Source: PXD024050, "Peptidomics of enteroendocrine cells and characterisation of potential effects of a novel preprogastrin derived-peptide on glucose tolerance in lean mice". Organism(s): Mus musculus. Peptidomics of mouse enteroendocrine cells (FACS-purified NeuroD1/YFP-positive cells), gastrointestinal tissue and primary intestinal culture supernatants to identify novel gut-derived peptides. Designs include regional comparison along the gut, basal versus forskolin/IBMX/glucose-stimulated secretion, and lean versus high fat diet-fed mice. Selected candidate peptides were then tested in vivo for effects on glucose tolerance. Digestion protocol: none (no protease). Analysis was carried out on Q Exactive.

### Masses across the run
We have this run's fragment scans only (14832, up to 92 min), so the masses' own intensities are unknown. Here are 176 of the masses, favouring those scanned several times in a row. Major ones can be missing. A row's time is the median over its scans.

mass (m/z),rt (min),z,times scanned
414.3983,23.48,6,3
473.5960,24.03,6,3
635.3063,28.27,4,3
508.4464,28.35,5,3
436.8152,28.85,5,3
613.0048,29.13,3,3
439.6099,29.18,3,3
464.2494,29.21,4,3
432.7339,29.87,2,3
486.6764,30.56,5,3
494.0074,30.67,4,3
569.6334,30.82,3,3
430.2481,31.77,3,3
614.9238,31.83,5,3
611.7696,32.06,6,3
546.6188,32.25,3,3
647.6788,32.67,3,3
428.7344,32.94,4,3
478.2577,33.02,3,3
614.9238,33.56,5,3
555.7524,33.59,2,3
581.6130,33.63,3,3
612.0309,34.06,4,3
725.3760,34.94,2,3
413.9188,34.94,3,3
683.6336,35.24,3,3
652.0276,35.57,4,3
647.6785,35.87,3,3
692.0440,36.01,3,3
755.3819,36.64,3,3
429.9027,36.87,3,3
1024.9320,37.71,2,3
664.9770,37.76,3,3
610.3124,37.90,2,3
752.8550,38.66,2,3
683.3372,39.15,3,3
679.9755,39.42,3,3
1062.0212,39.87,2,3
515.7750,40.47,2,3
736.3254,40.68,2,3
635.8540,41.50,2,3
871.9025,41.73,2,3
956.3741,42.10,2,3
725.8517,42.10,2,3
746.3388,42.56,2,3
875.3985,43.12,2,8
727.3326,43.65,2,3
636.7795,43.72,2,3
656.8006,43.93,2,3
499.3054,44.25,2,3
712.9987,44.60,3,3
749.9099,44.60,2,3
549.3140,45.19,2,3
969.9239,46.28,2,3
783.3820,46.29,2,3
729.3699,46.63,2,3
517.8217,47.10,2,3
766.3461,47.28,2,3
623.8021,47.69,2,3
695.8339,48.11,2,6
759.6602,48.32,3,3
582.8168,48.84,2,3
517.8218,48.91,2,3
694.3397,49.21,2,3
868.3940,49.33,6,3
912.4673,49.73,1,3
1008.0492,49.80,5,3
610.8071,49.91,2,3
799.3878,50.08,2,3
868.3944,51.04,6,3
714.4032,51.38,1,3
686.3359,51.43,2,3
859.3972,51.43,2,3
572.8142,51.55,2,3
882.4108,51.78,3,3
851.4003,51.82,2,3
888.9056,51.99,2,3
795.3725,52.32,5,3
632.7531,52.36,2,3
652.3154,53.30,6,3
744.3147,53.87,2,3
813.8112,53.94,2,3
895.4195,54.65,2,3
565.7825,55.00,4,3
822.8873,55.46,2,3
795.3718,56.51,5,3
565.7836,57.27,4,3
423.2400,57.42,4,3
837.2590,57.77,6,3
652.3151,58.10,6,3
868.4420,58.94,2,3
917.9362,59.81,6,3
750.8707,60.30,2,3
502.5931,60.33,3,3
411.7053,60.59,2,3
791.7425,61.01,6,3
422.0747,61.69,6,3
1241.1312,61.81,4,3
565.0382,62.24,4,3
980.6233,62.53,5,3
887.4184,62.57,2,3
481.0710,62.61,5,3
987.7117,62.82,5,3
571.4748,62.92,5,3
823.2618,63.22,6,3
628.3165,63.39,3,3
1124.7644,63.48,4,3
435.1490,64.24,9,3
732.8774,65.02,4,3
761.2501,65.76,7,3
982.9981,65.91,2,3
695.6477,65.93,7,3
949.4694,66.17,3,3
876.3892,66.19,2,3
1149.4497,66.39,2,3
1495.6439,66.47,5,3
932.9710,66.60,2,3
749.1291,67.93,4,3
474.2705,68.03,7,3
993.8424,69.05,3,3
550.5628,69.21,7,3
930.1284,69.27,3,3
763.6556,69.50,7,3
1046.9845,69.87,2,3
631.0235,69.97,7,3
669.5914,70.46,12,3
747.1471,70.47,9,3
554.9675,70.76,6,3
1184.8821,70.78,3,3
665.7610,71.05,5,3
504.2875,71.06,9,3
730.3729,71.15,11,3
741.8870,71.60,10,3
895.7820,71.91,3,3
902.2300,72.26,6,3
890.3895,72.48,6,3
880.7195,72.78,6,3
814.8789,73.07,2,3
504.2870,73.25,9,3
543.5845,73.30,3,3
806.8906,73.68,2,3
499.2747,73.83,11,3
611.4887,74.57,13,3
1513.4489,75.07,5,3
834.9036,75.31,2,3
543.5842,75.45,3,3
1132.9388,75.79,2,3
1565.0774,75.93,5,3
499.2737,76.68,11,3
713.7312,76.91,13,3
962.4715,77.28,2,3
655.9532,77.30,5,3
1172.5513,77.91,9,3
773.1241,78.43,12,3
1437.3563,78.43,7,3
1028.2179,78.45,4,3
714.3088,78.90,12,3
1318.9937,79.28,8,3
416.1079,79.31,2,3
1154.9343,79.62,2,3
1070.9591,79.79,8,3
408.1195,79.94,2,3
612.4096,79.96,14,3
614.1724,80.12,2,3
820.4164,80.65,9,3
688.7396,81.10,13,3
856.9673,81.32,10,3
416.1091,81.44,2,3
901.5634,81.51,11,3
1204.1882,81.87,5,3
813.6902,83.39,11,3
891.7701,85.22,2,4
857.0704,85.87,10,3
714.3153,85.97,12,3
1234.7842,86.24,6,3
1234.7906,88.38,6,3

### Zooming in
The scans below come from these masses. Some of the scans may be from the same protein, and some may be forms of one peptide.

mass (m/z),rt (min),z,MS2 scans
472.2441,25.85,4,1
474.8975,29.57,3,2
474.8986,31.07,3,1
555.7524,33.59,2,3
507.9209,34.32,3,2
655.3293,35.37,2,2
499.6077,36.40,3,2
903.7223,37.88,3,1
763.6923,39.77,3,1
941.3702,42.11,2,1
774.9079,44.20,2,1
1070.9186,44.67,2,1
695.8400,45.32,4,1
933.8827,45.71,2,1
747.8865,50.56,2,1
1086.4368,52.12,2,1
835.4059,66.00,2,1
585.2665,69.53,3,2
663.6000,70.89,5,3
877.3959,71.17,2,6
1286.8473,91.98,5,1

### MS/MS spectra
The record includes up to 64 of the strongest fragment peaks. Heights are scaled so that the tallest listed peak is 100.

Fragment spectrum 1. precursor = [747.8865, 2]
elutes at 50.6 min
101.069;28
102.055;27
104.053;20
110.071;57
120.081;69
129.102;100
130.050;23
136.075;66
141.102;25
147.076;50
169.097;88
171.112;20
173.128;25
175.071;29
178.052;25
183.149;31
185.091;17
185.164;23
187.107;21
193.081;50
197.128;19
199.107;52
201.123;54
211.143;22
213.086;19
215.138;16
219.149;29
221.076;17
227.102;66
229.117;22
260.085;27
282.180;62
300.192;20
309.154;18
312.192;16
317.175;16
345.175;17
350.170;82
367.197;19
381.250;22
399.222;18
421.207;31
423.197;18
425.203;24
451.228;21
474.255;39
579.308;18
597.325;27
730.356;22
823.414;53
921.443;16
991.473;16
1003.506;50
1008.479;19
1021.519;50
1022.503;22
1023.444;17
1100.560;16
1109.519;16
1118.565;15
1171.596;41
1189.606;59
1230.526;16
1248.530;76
Interpretation: PITSPTPEPTPAISS [0.99]
Protein: Mucin-2 (Muc5ac, E9QAQ8)
Explained peaks: [(102.06, "imm E"), (175.07, "y2-18"), (183.15, "a2"), (193.08, "y2"), (211.14, "b2"), (282.18, "PAI internal"), (312.19, "b3"), (367.20, "PTPA internal"), (399.22, "b4"), (425.20, "PTPE internal"), (474.26, "y5"), (579.31, "b6-18"), (597.33, "b6"), (823.41, "b8"), (1003.51, "b10-18"), (1021.52, "b10"), (1100.56, "b11-18"), (1118.57, "b11"), (1171.60, "b12-18"), (1189.61, "b12")]

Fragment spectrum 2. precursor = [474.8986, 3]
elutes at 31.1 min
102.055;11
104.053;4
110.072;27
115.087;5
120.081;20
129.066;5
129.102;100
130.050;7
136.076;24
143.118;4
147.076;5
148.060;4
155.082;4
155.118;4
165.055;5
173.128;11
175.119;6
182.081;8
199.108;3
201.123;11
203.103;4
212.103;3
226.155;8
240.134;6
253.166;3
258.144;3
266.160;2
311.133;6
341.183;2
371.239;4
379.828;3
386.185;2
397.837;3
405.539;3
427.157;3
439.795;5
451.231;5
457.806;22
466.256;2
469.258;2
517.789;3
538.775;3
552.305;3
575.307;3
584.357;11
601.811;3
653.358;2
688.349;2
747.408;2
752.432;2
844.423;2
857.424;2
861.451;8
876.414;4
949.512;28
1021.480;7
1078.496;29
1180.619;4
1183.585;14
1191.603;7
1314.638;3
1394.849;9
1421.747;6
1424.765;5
Interpretation: GSSLGC(cam)NYPRKPS [0.99]
Protein: Chymotrypsin-like elastase family member 2A (Cela2a, P05208)
Explained peaks: [(136.08, "imm Y"), (203.10, "y2"), (584.36, "y5"), (747.41, "y6"), (844.42, "y7-17"), (861.45, "y7"), (1021.48, "y8"), (1078.50, "y9"), (1191.60, "y10")]

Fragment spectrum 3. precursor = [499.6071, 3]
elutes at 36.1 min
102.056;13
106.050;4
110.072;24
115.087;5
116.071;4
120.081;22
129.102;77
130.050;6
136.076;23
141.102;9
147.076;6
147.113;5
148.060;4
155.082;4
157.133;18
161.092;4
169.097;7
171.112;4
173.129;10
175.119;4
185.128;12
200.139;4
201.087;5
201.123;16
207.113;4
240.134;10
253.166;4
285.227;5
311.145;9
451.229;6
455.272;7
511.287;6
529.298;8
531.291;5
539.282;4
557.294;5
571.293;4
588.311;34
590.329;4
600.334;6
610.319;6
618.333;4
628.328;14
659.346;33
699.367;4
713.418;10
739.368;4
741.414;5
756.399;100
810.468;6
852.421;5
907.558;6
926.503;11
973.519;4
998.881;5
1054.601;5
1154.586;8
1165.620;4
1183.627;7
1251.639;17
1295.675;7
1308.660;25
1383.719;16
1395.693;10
Interpretation: LAEEKGIPAGNIRE [0.99]
Protein: Odorant-binding protein 1a (Obp1a, Q9D3H2)
Explained peaks: [(102.06, "imm E"), (130.05, "y1-18"), (141.10, "PA-28 internal"), (148.06, "y1"), (157.13, "a2"), (169.10, "PA internal"), (171.11, "GI internal"), (185.13, "b2"), (201.09, "AE internal"), (531.29, "y4"), (588.31, "y5"), (600.33, "a6"), (610.32, "b6-18"), (628.33, "b6"), (659.35, "y6"), (713.42, "a7"), (739.37, "y7-17"), (741.41, "b7"), (756.40, "y7"), (926.50, "y9"), (1054.60, "y10"), (1165.62, "y11-18"), (1383.72, "y13")]

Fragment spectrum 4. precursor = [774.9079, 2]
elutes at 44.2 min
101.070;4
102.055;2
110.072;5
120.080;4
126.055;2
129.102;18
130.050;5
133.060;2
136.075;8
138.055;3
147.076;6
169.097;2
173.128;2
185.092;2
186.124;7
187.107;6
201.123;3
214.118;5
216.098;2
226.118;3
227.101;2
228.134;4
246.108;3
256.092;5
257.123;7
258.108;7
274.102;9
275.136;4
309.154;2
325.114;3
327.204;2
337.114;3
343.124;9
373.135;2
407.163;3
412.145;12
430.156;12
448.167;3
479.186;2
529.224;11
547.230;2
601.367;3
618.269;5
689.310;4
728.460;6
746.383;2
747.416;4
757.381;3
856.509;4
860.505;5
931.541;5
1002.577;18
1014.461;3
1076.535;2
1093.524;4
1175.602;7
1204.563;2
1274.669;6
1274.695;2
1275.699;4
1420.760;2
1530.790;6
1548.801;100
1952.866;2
Interpretation: (ac)-SGSSSVAAMKKVVQQ [0.99]
Protein: Guanine nucleotide-binding protein G(I)/G(S)/G(O) subunit gamma-5 (Gng5, Q80SZ7)
Explained peaks: [(101.07, "imm Q"), (102.06, "a1"), (130.05, "b1"), (147.08, "y1"), (246.11, "a3"), (256.09, "b3-18"), (257.12, "y2-18"), (258.11, "y2-17"), (274.10, "b3"), (275.14, "y2"), (327.20, "VVQ internal"), (343.12, "b4-18"), (430.16, "b5-18"), (448.17, "b5"), (529.22, "b6-18"), (547.23, "b6"), (601.37, "y5"), (618.27, "b7"), (689.31, "b8"), (860.51, "y7"), (931.54, "y8"), (1002.58, "y9"), (1076.54, "b11"), (1175.60, "b12"), (1274.67, "b13"), (1275.70, "y12"), (1548.80, "p")]

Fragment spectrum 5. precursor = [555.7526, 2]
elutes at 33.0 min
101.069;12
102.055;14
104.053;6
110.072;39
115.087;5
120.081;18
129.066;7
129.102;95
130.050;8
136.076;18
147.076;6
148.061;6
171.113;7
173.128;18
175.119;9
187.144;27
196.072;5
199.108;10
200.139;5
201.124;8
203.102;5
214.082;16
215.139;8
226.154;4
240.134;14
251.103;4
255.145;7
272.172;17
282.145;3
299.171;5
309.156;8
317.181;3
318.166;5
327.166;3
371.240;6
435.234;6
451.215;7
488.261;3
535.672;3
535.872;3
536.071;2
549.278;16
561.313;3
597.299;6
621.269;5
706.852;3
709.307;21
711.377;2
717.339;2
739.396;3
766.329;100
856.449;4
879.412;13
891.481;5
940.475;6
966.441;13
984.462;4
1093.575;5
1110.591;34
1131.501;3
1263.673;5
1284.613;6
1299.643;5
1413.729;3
Against scan 2, the neutral mass is about 312.18 Da lighter. Moved by the same mass: that scan's y5 to 272.17 (y2 here), y6 to 435.23 (y3 here), y7 to 549.28 (y4 here), y8 to 709.31 (y5 here), y9 to 766.33 (y6 here).
Interpretation: GSSLGC(cam)NYPR [0.99]
Protein: Chymotrypsin-like elastase family member 2A (Cela2a, P05208)
Explained peaks: [(136.08, "imm Y"), (175.12, "y1"), (214.08, "b3-18"), (255.15, "y2-17"), (272.17, "y2"), (327.17, "b4-18"), (435.23, "y3"), (549.28, "y4"), (709.31, "y5"), (766.33, "y6"), (879.41, "y7"), (966.44, "y8")]

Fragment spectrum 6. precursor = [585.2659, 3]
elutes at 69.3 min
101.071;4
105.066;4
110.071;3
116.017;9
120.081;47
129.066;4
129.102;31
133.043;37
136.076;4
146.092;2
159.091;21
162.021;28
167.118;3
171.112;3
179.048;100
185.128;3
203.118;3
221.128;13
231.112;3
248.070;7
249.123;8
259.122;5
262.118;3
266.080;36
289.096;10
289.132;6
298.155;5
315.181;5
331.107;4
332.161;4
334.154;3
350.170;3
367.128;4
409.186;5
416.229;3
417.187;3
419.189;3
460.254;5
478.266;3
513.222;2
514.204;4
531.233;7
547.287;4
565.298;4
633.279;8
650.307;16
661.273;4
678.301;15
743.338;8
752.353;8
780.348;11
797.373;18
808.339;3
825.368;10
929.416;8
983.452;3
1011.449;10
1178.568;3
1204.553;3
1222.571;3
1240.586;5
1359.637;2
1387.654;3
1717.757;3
Interpretation: AGC(cam)KNFFWKTFTSC(cam) [0.99]
Protein: Somatostatin (Sst, P60041)
Explained peaks: [(101.07, "a2"), (120.08, "imm F"), (129.07, "b2"), (133.04, "imm C(cam)"), (159.09, "imm W"), (179.05, "y1"), (221.13, "TF-28 internal"), (231.11, "TF-18 internal"), (248.07, "y2-18"), (249.12, "TF internal"), (262.12, "NF internal"), (266.08, "y2"), (289.10, "b3"), (289.13, "C(cam)K internal"), (315.18, "WK internal"), (332.16, "TFT-18 internal"), (334.15, "FW internal"), (350.17, "TFT internal"), (367.13, "y3"), (409.19, "NFF internal"), (416.23, "WKT internal"), (417.19, "b4"), (478.27, "KTFT internal"), (513.22, "b5-18"), (531.23, "b5"), (650.31, "a6"), (661.27, "b6-17"), (678.30, "b6"), (743.34, "y6"), (797.37, "a7"), (808.34, "b7-17"), (825.37, "b7"), (929.42, "y7"), (983.45, "a8"), (1011.45, "b8"), (1222.57, "b10-18"), (1240.59, "b10"), (1387.65, "b11")]

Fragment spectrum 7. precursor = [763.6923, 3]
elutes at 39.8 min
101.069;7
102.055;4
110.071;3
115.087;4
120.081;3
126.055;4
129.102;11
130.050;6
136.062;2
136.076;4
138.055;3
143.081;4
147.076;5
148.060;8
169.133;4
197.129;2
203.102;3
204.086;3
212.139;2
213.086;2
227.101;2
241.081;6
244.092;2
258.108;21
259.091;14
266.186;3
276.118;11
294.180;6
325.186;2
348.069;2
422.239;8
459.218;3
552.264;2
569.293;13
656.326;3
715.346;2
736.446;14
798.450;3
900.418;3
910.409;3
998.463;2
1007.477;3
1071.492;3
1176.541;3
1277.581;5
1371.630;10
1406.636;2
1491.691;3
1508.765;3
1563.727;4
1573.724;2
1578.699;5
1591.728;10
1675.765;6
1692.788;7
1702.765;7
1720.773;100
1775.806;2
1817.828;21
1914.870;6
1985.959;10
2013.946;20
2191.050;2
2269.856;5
Interpretation: AAGDETGAKVERADGYEPPVQE [0.90]
Protein: Small ribosomal subunit protein eS1 (Rps3a, P97351)
Explained peaks: [(102.06, "imm E"), (115.09, "a2"), (130.05, "y1-18"), (136.08, "imm Y"), (143.08, "b2"), (148.06, "y1"), (169.13, "PV-28 internal"), (197.13, "PV internal"), (227.10, "EP internal"), (244.09, "AGD internal"), (258.11, "y2-18"), (259.09, "y2-17"), (276.12, "y2"), (294.18, "PPV internal"), (325.19, "PVQ internal"), (422.24, "PPVQ internal"), (552.26, "y5-17"), (569.29, "y5"), (998.46, "b20-18^2"), (1007.48, "b20^2"), (1563.73, "a16"), (1573.72, "b16-18"), (1591.73, "b16"), (1692.79, "a17"), (1702.77, "b17-18"), (1720.77, "b17"), (1817.83, "b18"), (1914.87, "b19"), (1985.96, "a20"), (2013.95, "b20")]

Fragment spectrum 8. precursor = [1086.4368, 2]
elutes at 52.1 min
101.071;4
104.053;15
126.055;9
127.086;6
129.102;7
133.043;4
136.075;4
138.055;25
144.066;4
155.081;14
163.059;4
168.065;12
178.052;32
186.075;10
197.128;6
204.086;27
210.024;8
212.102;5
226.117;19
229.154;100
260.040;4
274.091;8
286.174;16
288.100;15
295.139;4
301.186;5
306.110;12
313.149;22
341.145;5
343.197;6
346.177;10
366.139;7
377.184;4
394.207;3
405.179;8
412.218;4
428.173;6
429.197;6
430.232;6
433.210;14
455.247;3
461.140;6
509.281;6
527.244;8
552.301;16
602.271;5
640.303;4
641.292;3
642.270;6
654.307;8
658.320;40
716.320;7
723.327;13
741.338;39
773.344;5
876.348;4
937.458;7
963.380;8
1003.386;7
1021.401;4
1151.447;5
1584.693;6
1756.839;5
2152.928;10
Interpretation: SSMVC(cam)AGGDGVTSSC(cam)NGDSGGPL [0.99]
Protein: Chymotrypsin-like elastase family member 2A (Cela2a, P05208)
Explained peaks: [(104.05, "imm M"), (133.04, "imm C(cam)"), (212.10, "GGP internal"), (229.15, "y2"), (286.17, "y3"), (288.10, "b3-18"), (306.11, "b3"), (343.20, "y4"), (377.18, "a4"), (405.18, "b4"), (412.22, "y5-18"), (430.23, "y5"), (527.24, "y6-18"), (602.27, "y7"), (716.32, "y8"), (876.35, "y9"), (963.38, "y10"), (1003.39, "b11-18"), (1021.40, "b11"), (1151.45, "y12")]

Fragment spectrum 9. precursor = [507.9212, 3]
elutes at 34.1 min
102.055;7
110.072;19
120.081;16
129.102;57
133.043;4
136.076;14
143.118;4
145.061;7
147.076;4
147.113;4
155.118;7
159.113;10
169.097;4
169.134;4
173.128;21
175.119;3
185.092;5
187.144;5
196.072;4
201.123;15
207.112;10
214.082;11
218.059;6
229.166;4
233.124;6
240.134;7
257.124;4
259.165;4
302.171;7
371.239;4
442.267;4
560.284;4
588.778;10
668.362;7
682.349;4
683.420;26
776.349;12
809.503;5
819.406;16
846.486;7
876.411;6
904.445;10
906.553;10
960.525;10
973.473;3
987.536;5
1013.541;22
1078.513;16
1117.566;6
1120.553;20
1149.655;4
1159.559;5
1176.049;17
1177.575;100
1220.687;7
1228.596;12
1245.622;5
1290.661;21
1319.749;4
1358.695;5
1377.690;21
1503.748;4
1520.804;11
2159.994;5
Against scan 2, this peptide measures about 99.07 Da heavier. Shifted by that mass: that scan's y2 to 302.17 (y3 here), y5 to 683.42 (y6 here), y6 to 846.49 (y7 here), y7 to 960.53 (y8 here), y8 to 1120.55 (y9 here).
Interpretation: GSSLGC(cam)NYPRKPSV [0.99]
Protein: Chymotrypsin-like elastase family member 2A (Cela2a, P05208)
Explained peaks: [(133.04, "imm C(cam)"), (136.08, "imm Y"), (145.06, "b2"), (214.08, "b3-18"), (302.17, "y3"), (683.42, "y6"), (846.49, "y7"), (960.53, "y8"), (1120.55, "y9"), (1159.56, "y10-18"), (1177.58, "y10"), (1290.66, "y11"), (1377.69, "y12")]

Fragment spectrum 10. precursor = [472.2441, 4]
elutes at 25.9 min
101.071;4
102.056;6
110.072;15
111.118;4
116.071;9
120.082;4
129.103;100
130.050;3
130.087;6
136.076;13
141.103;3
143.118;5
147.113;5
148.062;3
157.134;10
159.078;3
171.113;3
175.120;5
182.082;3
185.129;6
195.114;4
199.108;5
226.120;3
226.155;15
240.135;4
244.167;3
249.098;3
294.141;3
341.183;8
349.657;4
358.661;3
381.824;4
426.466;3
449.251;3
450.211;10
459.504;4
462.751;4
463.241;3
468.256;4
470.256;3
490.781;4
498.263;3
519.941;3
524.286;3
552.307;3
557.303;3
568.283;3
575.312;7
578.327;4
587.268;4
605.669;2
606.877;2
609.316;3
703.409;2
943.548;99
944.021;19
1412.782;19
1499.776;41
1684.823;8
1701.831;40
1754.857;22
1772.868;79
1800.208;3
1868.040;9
Interpretation: LASDKREKIEEHGSMR [0.90]
Protein: Major urinary protein 4 (Mup4, P11590)
Explained peaks: [(102.06, "imm E"), (110.07, "imm H"), (157.13, "a2"), (175.12, "y1"), (185.13, "b2"), (244.17, "a3"), (294.14, "y5^2"), (349.66, "y6-18^2"), (358.66, "y6^2"), (450.21, "y4"), (498.26, "b5-17"), (587.27, "y5"), (1499.78, "y12"), (1684.82, "y14-17"), (1701.83, "y14"), (1754.86, "y15-18"), (1772.87, "y15")]

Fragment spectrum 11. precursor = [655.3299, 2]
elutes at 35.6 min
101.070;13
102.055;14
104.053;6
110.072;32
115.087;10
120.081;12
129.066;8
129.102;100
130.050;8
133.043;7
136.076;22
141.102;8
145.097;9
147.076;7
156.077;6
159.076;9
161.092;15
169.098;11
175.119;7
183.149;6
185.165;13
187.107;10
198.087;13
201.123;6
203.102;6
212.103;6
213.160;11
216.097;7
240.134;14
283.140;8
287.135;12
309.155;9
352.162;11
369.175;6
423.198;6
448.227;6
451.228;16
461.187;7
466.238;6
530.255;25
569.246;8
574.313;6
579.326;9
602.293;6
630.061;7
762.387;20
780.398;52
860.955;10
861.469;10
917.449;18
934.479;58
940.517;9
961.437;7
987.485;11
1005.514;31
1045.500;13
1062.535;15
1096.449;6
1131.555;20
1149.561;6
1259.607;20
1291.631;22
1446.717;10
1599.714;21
Interpretation: LGAHSLSNPGAGSAA [0.99]
Protein: Chymotrypsin-like elastase family member 2A (Cela2a, P05208)
Explained peaks: [(110.07, "imm H"), (161.09, "y2"), (198.09, "AGS-18 internal"), (216.10, "AGS internal"), (283.14, "PGAG internal"), (287.14, "y4-18"), (448.23, "b5-18"), (466.24, "b5"), (530.26, "y7"), (579.33, "b6"), (602.29, "b14-17^2"), (762.39, "b8-18"), (780.40, "b8"), (917.45, "b10-17"), (934.48, "b10"), (1005.51, "b11"), (1045.50, "b12-17"), (1062.54, "b12"), (1131.56, "b13-18"), (1149.56, "b13")]

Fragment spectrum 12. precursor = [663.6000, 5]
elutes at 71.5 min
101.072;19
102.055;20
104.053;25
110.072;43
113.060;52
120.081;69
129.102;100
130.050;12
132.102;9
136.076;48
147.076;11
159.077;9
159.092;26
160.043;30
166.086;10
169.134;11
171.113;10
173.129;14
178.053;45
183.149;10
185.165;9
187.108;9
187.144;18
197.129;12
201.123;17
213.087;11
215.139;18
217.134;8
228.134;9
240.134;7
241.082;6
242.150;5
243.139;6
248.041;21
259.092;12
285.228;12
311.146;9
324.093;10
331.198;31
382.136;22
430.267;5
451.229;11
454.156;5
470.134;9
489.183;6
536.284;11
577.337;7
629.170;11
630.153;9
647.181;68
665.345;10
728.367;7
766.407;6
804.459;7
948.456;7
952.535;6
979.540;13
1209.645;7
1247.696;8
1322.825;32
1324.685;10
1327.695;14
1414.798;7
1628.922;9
Interpretation: unassigned

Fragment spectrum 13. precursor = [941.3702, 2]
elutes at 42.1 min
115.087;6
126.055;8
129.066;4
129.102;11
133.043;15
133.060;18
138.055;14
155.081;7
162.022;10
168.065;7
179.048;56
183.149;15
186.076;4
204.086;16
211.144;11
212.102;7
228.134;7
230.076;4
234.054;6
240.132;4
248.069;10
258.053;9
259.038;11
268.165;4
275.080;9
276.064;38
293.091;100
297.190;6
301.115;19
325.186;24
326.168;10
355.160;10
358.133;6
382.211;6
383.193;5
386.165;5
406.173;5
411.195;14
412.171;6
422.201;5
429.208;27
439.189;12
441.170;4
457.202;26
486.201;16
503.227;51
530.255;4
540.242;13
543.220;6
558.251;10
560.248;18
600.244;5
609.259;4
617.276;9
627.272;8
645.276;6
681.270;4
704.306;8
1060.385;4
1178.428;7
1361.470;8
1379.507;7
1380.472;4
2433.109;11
Interpretation: AGGDGVTSSC(cam)NGDSGGPLNC(cam) [0.99]
Protein: Chymotrypsin-like elastase family member 2A (Cela2a, P05208)
Explained peaks: [(129.07, "b2"), (133.04, "imm C(cam)"), (155.08, "GP internal"), (179.05, "y1"), (183.15, "PL-28 internal"), (211.14, "PL internal"), (212.10, "GGP internal"), (228.13, "LN internal"), (230.08, "GGD internal"), (248.07, "SC(cam) internal"), (268.17, "GPL internal"), (275.08, "y2-18"), (276.06, "y2-17"), (293.09, "y2"), (301.12, "b4"), (325.19, "PLN internal"), (358.13, "b5"), (406.17, "y3"), (429.21, "a6"), (439.19, "b6-18"), (457.20, "b6"), (486.20, "y4-17"), (503.23, "y4"), (530.26, "a7"), (540.24, "b7-18"), (543.22, "y5-17"), (558.25, "b7"), (560.25, "y5"), (600.24, "y6-17"), (617.28, "y6"), (627.27, "b8-18"), (645.28, "b8"), (704.31, "y7"), (1178.43, "b13"), (1379.51, "b16")]

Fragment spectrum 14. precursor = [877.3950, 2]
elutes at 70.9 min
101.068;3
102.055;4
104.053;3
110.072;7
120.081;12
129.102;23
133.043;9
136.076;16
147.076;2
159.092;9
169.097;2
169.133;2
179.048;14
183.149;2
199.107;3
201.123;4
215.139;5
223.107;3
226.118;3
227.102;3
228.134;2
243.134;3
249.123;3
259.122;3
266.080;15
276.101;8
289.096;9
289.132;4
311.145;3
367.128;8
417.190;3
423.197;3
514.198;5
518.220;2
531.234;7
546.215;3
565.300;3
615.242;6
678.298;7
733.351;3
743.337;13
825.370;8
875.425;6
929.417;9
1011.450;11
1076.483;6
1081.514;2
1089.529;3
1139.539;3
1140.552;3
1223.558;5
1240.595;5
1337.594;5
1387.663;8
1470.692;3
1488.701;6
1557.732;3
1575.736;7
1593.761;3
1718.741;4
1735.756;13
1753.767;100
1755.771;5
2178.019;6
Same neutral mass as scan 6, at another charge, but 2 min later. Recurring here: scan 6's b8, b10, b11, y1, y2, y3, y6 and y7.
Interpretation: AGC(cam)KNFFWKTFTSC(cam) [0.99]
Protein: Somatostatin (Sst, P60041)
Explained peaks: [(120.08, "imm F"), (133.04, "imm C(cam)"), (159.09, "imm W"), (179.05, "y1"), (249.12, "TF internal"), (266.08, "y2"), (289.10, "b3"), (289.13, "C(cam)K internal"), (367.13, "y3"), (417.19, "b4"), (514.20, "y4"), (531.23, "b5"), (615.24, "y5"), (678.30, "b6"), (733.35, "y11^2"), (743.34, "y6"), (825.37, "b7"), (929.42, "y7"), (1011.45, "b8"), (1076.48, "y8"), (1139.54, "b9"), (1223.56, "y9"), (1240.60, "b10"), (1337.59, "y10"), (1387.66, "b11"), (1470.69, "b12-18"), (1488.70, "b12"), (1557.73, "b13-18"), (1575.74, "b13")]

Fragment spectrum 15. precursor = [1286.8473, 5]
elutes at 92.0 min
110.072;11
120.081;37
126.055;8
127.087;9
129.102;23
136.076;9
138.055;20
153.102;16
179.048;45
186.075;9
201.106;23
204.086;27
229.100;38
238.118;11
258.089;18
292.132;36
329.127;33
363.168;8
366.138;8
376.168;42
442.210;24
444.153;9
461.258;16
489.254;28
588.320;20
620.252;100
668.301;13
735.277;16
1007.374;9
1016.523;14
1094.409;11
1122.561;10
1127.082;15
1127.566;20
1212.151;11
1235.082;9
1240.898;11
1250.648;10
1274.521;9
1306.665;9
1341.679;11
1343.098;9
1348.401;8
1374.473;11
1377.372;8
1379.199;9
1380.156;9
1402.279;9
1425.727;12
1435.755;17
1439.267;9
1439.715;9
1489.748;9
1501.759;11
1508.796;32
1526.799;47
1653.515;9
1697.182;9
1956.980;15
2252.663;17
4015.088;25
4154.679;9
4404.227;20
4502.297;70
Interpretation: unidentified

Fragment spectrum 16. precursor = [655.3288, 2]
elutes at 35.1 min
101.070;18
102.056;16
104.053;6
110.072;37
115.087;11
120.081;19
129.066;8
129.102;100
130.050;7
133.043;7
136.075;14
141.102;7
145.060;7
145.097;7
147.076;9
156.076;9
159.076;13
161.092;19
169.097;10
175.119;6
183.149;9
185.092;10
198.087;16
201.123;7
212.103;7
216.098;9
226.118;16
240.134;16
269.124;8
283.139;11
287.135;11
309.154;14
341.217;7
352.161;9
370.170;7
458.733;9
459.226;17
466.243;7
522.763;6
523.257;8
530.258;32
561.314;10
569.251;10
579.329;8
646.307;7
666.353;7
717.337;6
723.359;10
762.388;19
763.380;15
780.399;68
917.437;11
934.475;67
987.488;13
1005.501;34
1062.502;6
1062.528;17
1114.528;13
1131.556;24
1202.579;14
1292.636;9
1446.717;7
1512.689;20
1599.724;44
Same precursor as scan 11. Recurring here: that scan's b5, b6, b8, b10, b11, b12, y2 and y7.
Interpretation: LGAHSLSNPGAGSAA [0.99]
Protein: Chymotrypsin-like elastase family member 2A (Cela2a, P05208)
Explained peaks: [(101.07, "GA-28 internal"), (110.07, "imm H"), (129.07, "GA internal"), (145.06, "GS internal"), (159.08, "SA internal"), (161.09, "y2"), (198.09, "AGS-18 internal"), (201.12, "SL internal"), (212.10, "NP internal"), (216.10, "AGS internal"), (226.12, "PGA internal"), (269.12, "NPG internal"), (283.14, "PGAG internal"), (287.14, "y4-18"), (370.17, "PGAGS internal"), (458.73, "b10-18^2"), (459.23, "b10-17^2"), (466.24, "b5"), (522.76, "b12-18^2"), (523.26, "b12-17^2"), (530.26, "y7"), (561.31, "b6-18"), (579.33, "b6"), (666.35, "b7"), (762.39, "b8-18"), (763.38, "b8-17"), (780.40, "b8"), (917.44, "b10-17"), (934.48, "b10"), (987.49, "b11-18"), (1005.50, "b11"), (1062.53, "b12"), (1131.56, "b13-18"), (1202.58, "b14-18")]

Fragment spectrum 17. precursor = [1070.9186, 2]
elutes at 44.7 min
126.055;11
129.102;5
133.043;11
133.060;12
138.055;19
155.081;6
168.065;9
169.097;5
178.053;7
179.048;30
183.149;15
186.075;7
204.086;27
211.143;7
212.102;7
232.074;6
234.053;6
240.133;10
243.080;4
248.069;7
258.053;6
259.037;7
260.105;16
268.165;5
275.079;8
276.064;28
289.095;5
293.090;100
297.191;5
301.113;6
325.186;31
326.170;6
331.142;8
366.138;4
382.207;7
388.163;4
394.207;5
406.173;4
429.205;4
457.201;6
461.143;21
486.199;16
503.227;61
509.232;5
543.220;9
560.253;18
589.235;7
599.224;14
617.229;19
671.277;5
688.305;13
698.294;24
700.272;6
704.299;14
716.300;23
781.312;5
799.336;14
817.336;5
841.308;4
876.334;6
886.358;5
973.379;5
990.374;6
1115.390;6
Compared with scan 13, this peptide measures about 259.10 Da heavier. The peaks in common include that scan's y1, y2, y3, y4, y5 and y7. Moved by the same mass: scan 13's b2 to 388.16 (b4 here), b5 to 617.23 (b7 here), b6 to 716.30 (b8 here).
Interpretation: VC(cam)AGGDGVTSSC(cam)NGDSGGPLNC(cam) [0.99]
Protein: Chymotrypsin-like elastase family member 2A (Cela2a, P05208)
Explained peaks: [(133.04, "imm C(cam)"), (155.08, "GP internal"), (179.05, "y1"), (183.15, "PL-28 internal"), (211.14, "PL internal"), (212.10, "GGP internal"), (232.07, "C(cam)A internal"), (248.07, "SC(cam) internal"), (260.11, "b2"), (268.17, "GPL internal"), (275.08, "y2-18"), (276.06, "y2-17"), (289.10, "C(cam)AG internal"), (293.09, "y2"), (301.11, "AGGD internal"), (325.19, "PLN internal"), (331.14, "b3"), (382.21, "GPLN internal"), (388.16, "b4"), (406.17, "y3"), (486.20, "y4-17"), (503.23, "y4"), (543.22, "y5-17"), (560.25, "y5"), (589.24, "a7"), (599.22, "b7-18"), (617.23, "b7"), (688.31, "a8"), (698.29, "b8-18"), (704.30, "y7"), (716.30, "b8"), (799.34, "b9-18")]

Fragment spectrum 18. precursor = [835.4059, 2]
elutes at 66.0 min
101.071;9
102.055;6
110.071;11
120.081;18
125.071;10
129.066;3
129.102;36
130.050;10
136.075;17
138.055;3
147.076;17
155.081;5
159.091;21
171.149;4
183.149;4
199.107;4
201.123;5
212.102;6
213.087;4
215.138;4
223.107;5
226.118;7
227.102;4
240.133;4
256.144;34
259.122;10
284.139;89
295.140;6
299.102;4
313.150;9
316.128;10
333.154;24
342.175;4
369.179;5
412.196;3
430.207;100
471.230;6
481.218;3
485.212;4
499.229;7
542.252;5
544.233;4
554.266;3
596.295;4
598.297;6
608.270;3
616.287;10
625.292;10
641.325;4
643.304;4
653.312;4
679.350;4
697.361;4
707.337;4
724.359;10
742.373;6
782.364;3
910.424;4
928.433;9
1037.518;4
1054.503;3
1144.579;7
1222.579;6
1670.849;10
Interpretation: VVGGQEATPNTWPWQ [0.90]
Protein: Chymotrypsin-like elastase family member 2A (Cela2a, P05208)
Explained peaks: [(101.07, "imm Q"), (102.06, "imm E"), (129.07, "y1-18"), (130.05, "y1-17"), (147.08, "y1"), (159.09, "imm W"), (171.15, "a2"), (295.14, "TPN-18 internal"), (313.15, "TPN internal"), (316.13, "y2-17"), (333.15, "y2"), (342.18, "VGGQ internal"), (412.20, "y3-18"), (430.21, "y3"), (499.23, "PNTW internal"), (616.29, "y4"), (641.33, "b7"), (724.36, "b8-18"), (742.37, "b8"), (782.36, "PNTWPW internal"), (910.42, "y7-18"), (928.43, "y7"), (1054.50, "b11"), (1222.58, "b12-18")]

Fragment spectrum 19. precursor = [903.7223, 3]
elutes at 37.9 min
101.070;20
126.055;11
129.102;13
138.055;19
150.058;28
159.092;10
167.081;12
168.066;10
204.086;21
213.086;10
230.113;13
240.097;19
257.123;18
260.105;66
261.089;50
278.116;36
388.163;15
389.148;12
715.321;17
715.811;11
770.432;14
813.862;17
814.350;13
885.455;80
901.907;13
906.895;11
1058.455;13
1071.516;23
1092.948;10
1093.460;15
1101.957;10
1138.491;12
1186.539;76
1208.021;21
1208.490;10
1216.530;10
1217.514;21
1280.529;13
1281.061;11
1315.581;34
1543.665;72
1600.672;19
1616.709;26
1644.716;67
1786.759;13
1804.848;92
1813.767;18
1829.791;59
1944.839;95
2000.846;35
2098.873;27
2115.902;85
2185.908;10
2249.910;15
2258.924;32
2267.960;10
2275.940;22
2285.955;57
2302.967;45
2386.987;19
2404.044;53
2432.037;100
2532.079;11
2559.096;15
Interpretation: RLRTQDDGEDENNTWNGNSTQQM [0.99]
Protein: UBX domain-containing protein 4 (Ubxn4, Q8VCH8)
Explained peaks: [(101.07, "imm Q"), (150.06, "y1"), (159.09, "imm W"), (230.11, "TQ internal"), (257.12, "QQ internal"), (260.11, "y2-18"), (261.09, "y2-17"), (278.12, "y2"), (388.16, "y3-18"), (389.15, "y3-17"), (715.32, "b12^2"), (770.43, "b6"), (813.86, "b14-18^2"), (814.35, "b14-17^2"), (885.46, "b7"), (906.90, "b15-18^2"), (1058.46, "b18^2"), (1071.52, "b9"), (1093.46, "b19-17^2"), (1186.54, "b10"), (1208.02, "b21-17^2"), (1216.53, "b21^2"), (1280.53, "y11"), (1315.58, "b11"), (1543.67, "b13"), (1644.72, "b14"), (1813.77, "b15-17"), (1944.84, "b16"), (2098.87, "b18-17"), (2115.90, "b18"), (2185.91, "b19-17"), (2285.96, "b20-18"), (2404.04, "a21"), (2432.04, "b21")]

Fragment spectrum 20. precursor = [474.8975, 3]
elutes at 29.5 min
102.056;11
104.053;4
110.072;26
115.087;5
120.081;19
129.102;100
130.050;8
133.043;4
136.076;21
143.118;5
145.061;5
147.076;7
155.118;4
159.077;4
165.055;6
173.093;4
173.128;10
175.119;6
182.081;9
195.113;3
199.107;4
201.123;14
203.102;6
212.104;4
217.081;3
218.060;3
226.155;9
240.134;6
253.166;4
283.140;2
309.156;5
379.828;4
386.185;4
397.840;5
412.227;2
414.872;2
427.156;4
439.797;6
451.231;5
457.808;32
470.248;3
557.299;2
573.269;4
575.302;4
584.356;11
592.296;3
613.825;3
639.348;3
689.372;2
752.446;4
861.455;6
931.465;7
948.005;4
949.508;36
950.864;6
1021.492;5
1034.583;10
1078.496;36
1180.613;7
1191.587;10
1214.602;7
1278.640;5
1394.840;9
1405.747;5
Same precursor as scan 2, but 2 min earlier. Shared peaks include scan 2's y2, y5, y7, y8, y9 and y10.
Interpretation: GSSLGC(cam)NYPRKPS [0.99]
Protein: Chymotrypsin-like elastase family member 2A (Cela2a, P05208)
Explained peaks: [(133.04, "imm C(cam)"), (136.08, "imm Y"), (145.06, "b2"), (203.10, "y2"), (584.36, "y5"), (861.46, "y7"), (1021.49, "y8"), (1078.50, "y9"), (1191.59, "y10"), (1278.64, "y11")]

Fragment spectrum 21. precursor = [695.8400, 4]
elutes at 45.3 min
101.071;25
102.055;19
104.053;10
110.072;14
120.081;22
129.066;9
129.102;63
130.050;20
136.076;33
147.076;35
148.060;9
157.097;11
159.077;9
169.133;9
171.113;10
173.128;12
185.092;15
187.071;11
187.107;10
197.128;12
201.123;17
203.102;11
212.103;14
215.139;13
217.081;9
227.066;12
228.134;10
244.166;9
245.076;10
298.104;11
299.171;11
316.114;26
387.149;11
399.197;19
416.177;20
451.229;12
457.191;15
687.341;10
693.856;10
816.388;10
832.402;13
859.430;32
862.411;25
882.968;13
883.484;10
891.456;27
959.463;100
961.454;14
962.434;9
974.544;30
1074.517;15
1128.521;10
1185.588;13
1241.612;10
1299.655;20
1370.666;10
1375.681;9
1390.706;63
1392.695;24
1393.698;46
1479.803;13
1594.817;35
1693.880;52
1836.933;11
Interpretation: no peptide assigned

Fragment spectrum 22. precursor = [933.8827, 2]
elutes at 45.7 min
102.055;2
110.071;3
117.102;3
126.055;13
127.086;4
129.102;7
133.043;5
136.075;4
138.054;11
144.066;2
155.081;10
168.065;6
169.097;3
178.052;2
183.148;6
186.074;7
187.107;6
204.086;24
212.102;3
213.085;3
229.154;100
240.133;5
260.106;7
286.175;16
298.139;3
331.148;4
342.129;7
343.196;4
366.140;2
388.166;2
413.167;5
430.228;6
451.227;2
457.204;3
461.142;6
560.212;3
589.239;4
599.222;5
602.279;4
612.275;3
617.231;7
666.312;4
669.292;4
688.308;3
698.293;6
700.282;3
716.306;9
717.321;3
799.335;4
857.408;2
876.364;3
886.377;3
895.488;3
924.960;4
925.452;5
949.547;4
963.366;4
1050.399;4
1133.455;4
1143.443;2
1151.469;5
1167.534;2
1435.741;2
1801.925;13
Against scan 17, this peptide measures about 274.07 Da lighter. Shared peaks include scan 17's b2, b3, b4, b7 and b8. Moved by the same mass: that scan's y4 to 229.15 (y2 here), y5 to 286.18 (y3 here), y7 to 430.23 (y5 here).
Interpretation: VC(cam)AGGDGVTSSC(cam)NGDSGGPL [0.99]
Protein: Chymotrypsin-like elastase family member 2A (Cela2a, P05208)
Explained peaks: [(127.09, "GP-28 internal"), (133.04, "imm C(cam)"), (155.08, "GP internal"), (212.10, "GGP internal"), (229.15, "y2"), (260.11, "b2"), (286.18, "y3"), (331.15, "b3"), (343.20, "y4"), (388.17, "b4"), (430.23, "y5"), (560.21, "b6"), (589.24, "a7"), (599.22, "b7-18"), (602.28, "y7"), (617.23, "b7"), (688.31, "a8"), (698.29, "b8-18"), (716.31, "b8"), (799.34, "b9-18"), (876.36, "y9"), (886.38, "b10-18"), (963.37, "y10"), (1050.40, "y11"), (1133.46, "b12-18"), (1151.47, "y12")]

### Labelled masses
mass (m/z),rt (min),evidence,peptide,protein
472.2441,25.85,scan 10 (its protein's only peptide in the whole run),LASDKREKIEEHGSMR,Mup4 (rests on one peptide)
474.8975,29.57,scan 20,GSSLGC(cam)NYPRKPS,Cela2a
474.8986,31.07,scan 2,GSSLGC(cam)NYPRKPS,Cela2a
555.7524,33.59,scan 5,GSSLGC(cam)NYPR,Cela2a
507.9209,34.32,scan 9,GSSLGC(cam)NYPRKPSV,Cela2a
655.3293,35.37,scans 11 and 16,LGAHSLSNPGAGSAA,Cela2a
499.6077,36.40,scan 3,LAEEKGIPAGNIRE,Obp1a
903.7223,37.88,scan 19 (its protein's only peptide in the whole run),RLRTQDDGEDENNTWNGNSTQQM,Ubxn4 (rests on one peptide)
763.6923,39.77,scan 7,AAGDETGAKVERADGYEPPVQE,Rps3a
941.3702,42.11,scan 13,AGGDGVTSSC(cam)NGDSGGPLNC(cam),Cela2a
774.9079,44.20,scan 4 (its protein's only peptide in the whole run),(ac)-SGSSSVAAMKKVVQQ,Gng5 (rests on one peptide)
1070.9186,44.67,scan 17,VC(cam)AGGDGVTSSC(cam)NGDSGGPLNC(cam),Cela2a
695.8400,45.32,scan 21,unknown,-
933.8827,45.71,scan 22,VC(cam)AGGDGVTSSC(cam)NGDSGGPL,Cela2a
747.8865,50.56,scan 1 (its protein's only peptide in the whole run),PITSPTPEPTPAISS,Muc5ac (rests on one peptide)
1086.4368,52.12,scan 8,SSMVC(cam)AGGDGVTSSC(cam)NGDSGGPL,Cela2a
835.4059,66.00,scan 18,VVGGQEATPNTWPWQ,Cela2a
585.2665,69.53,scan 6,AGC(cam)KNFFWKTFTSC(cam),Sst
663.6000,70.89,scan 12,unknown,-
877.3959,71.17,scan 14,AGC(cam)KNFFWKTFTSC(cam),Sst
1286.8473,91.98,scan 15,unknown,-

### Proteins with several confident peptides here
- Scans 2, 5, 8, 9, 11, 13, 16, 17, 18, 20 and 22: 9 peptides of Chymotrypsin-like elastase family member 2A (Cela2a, P05208). These scans cover residues 31-45, 87-101, 200-224 and 240-253 of its 271 residues.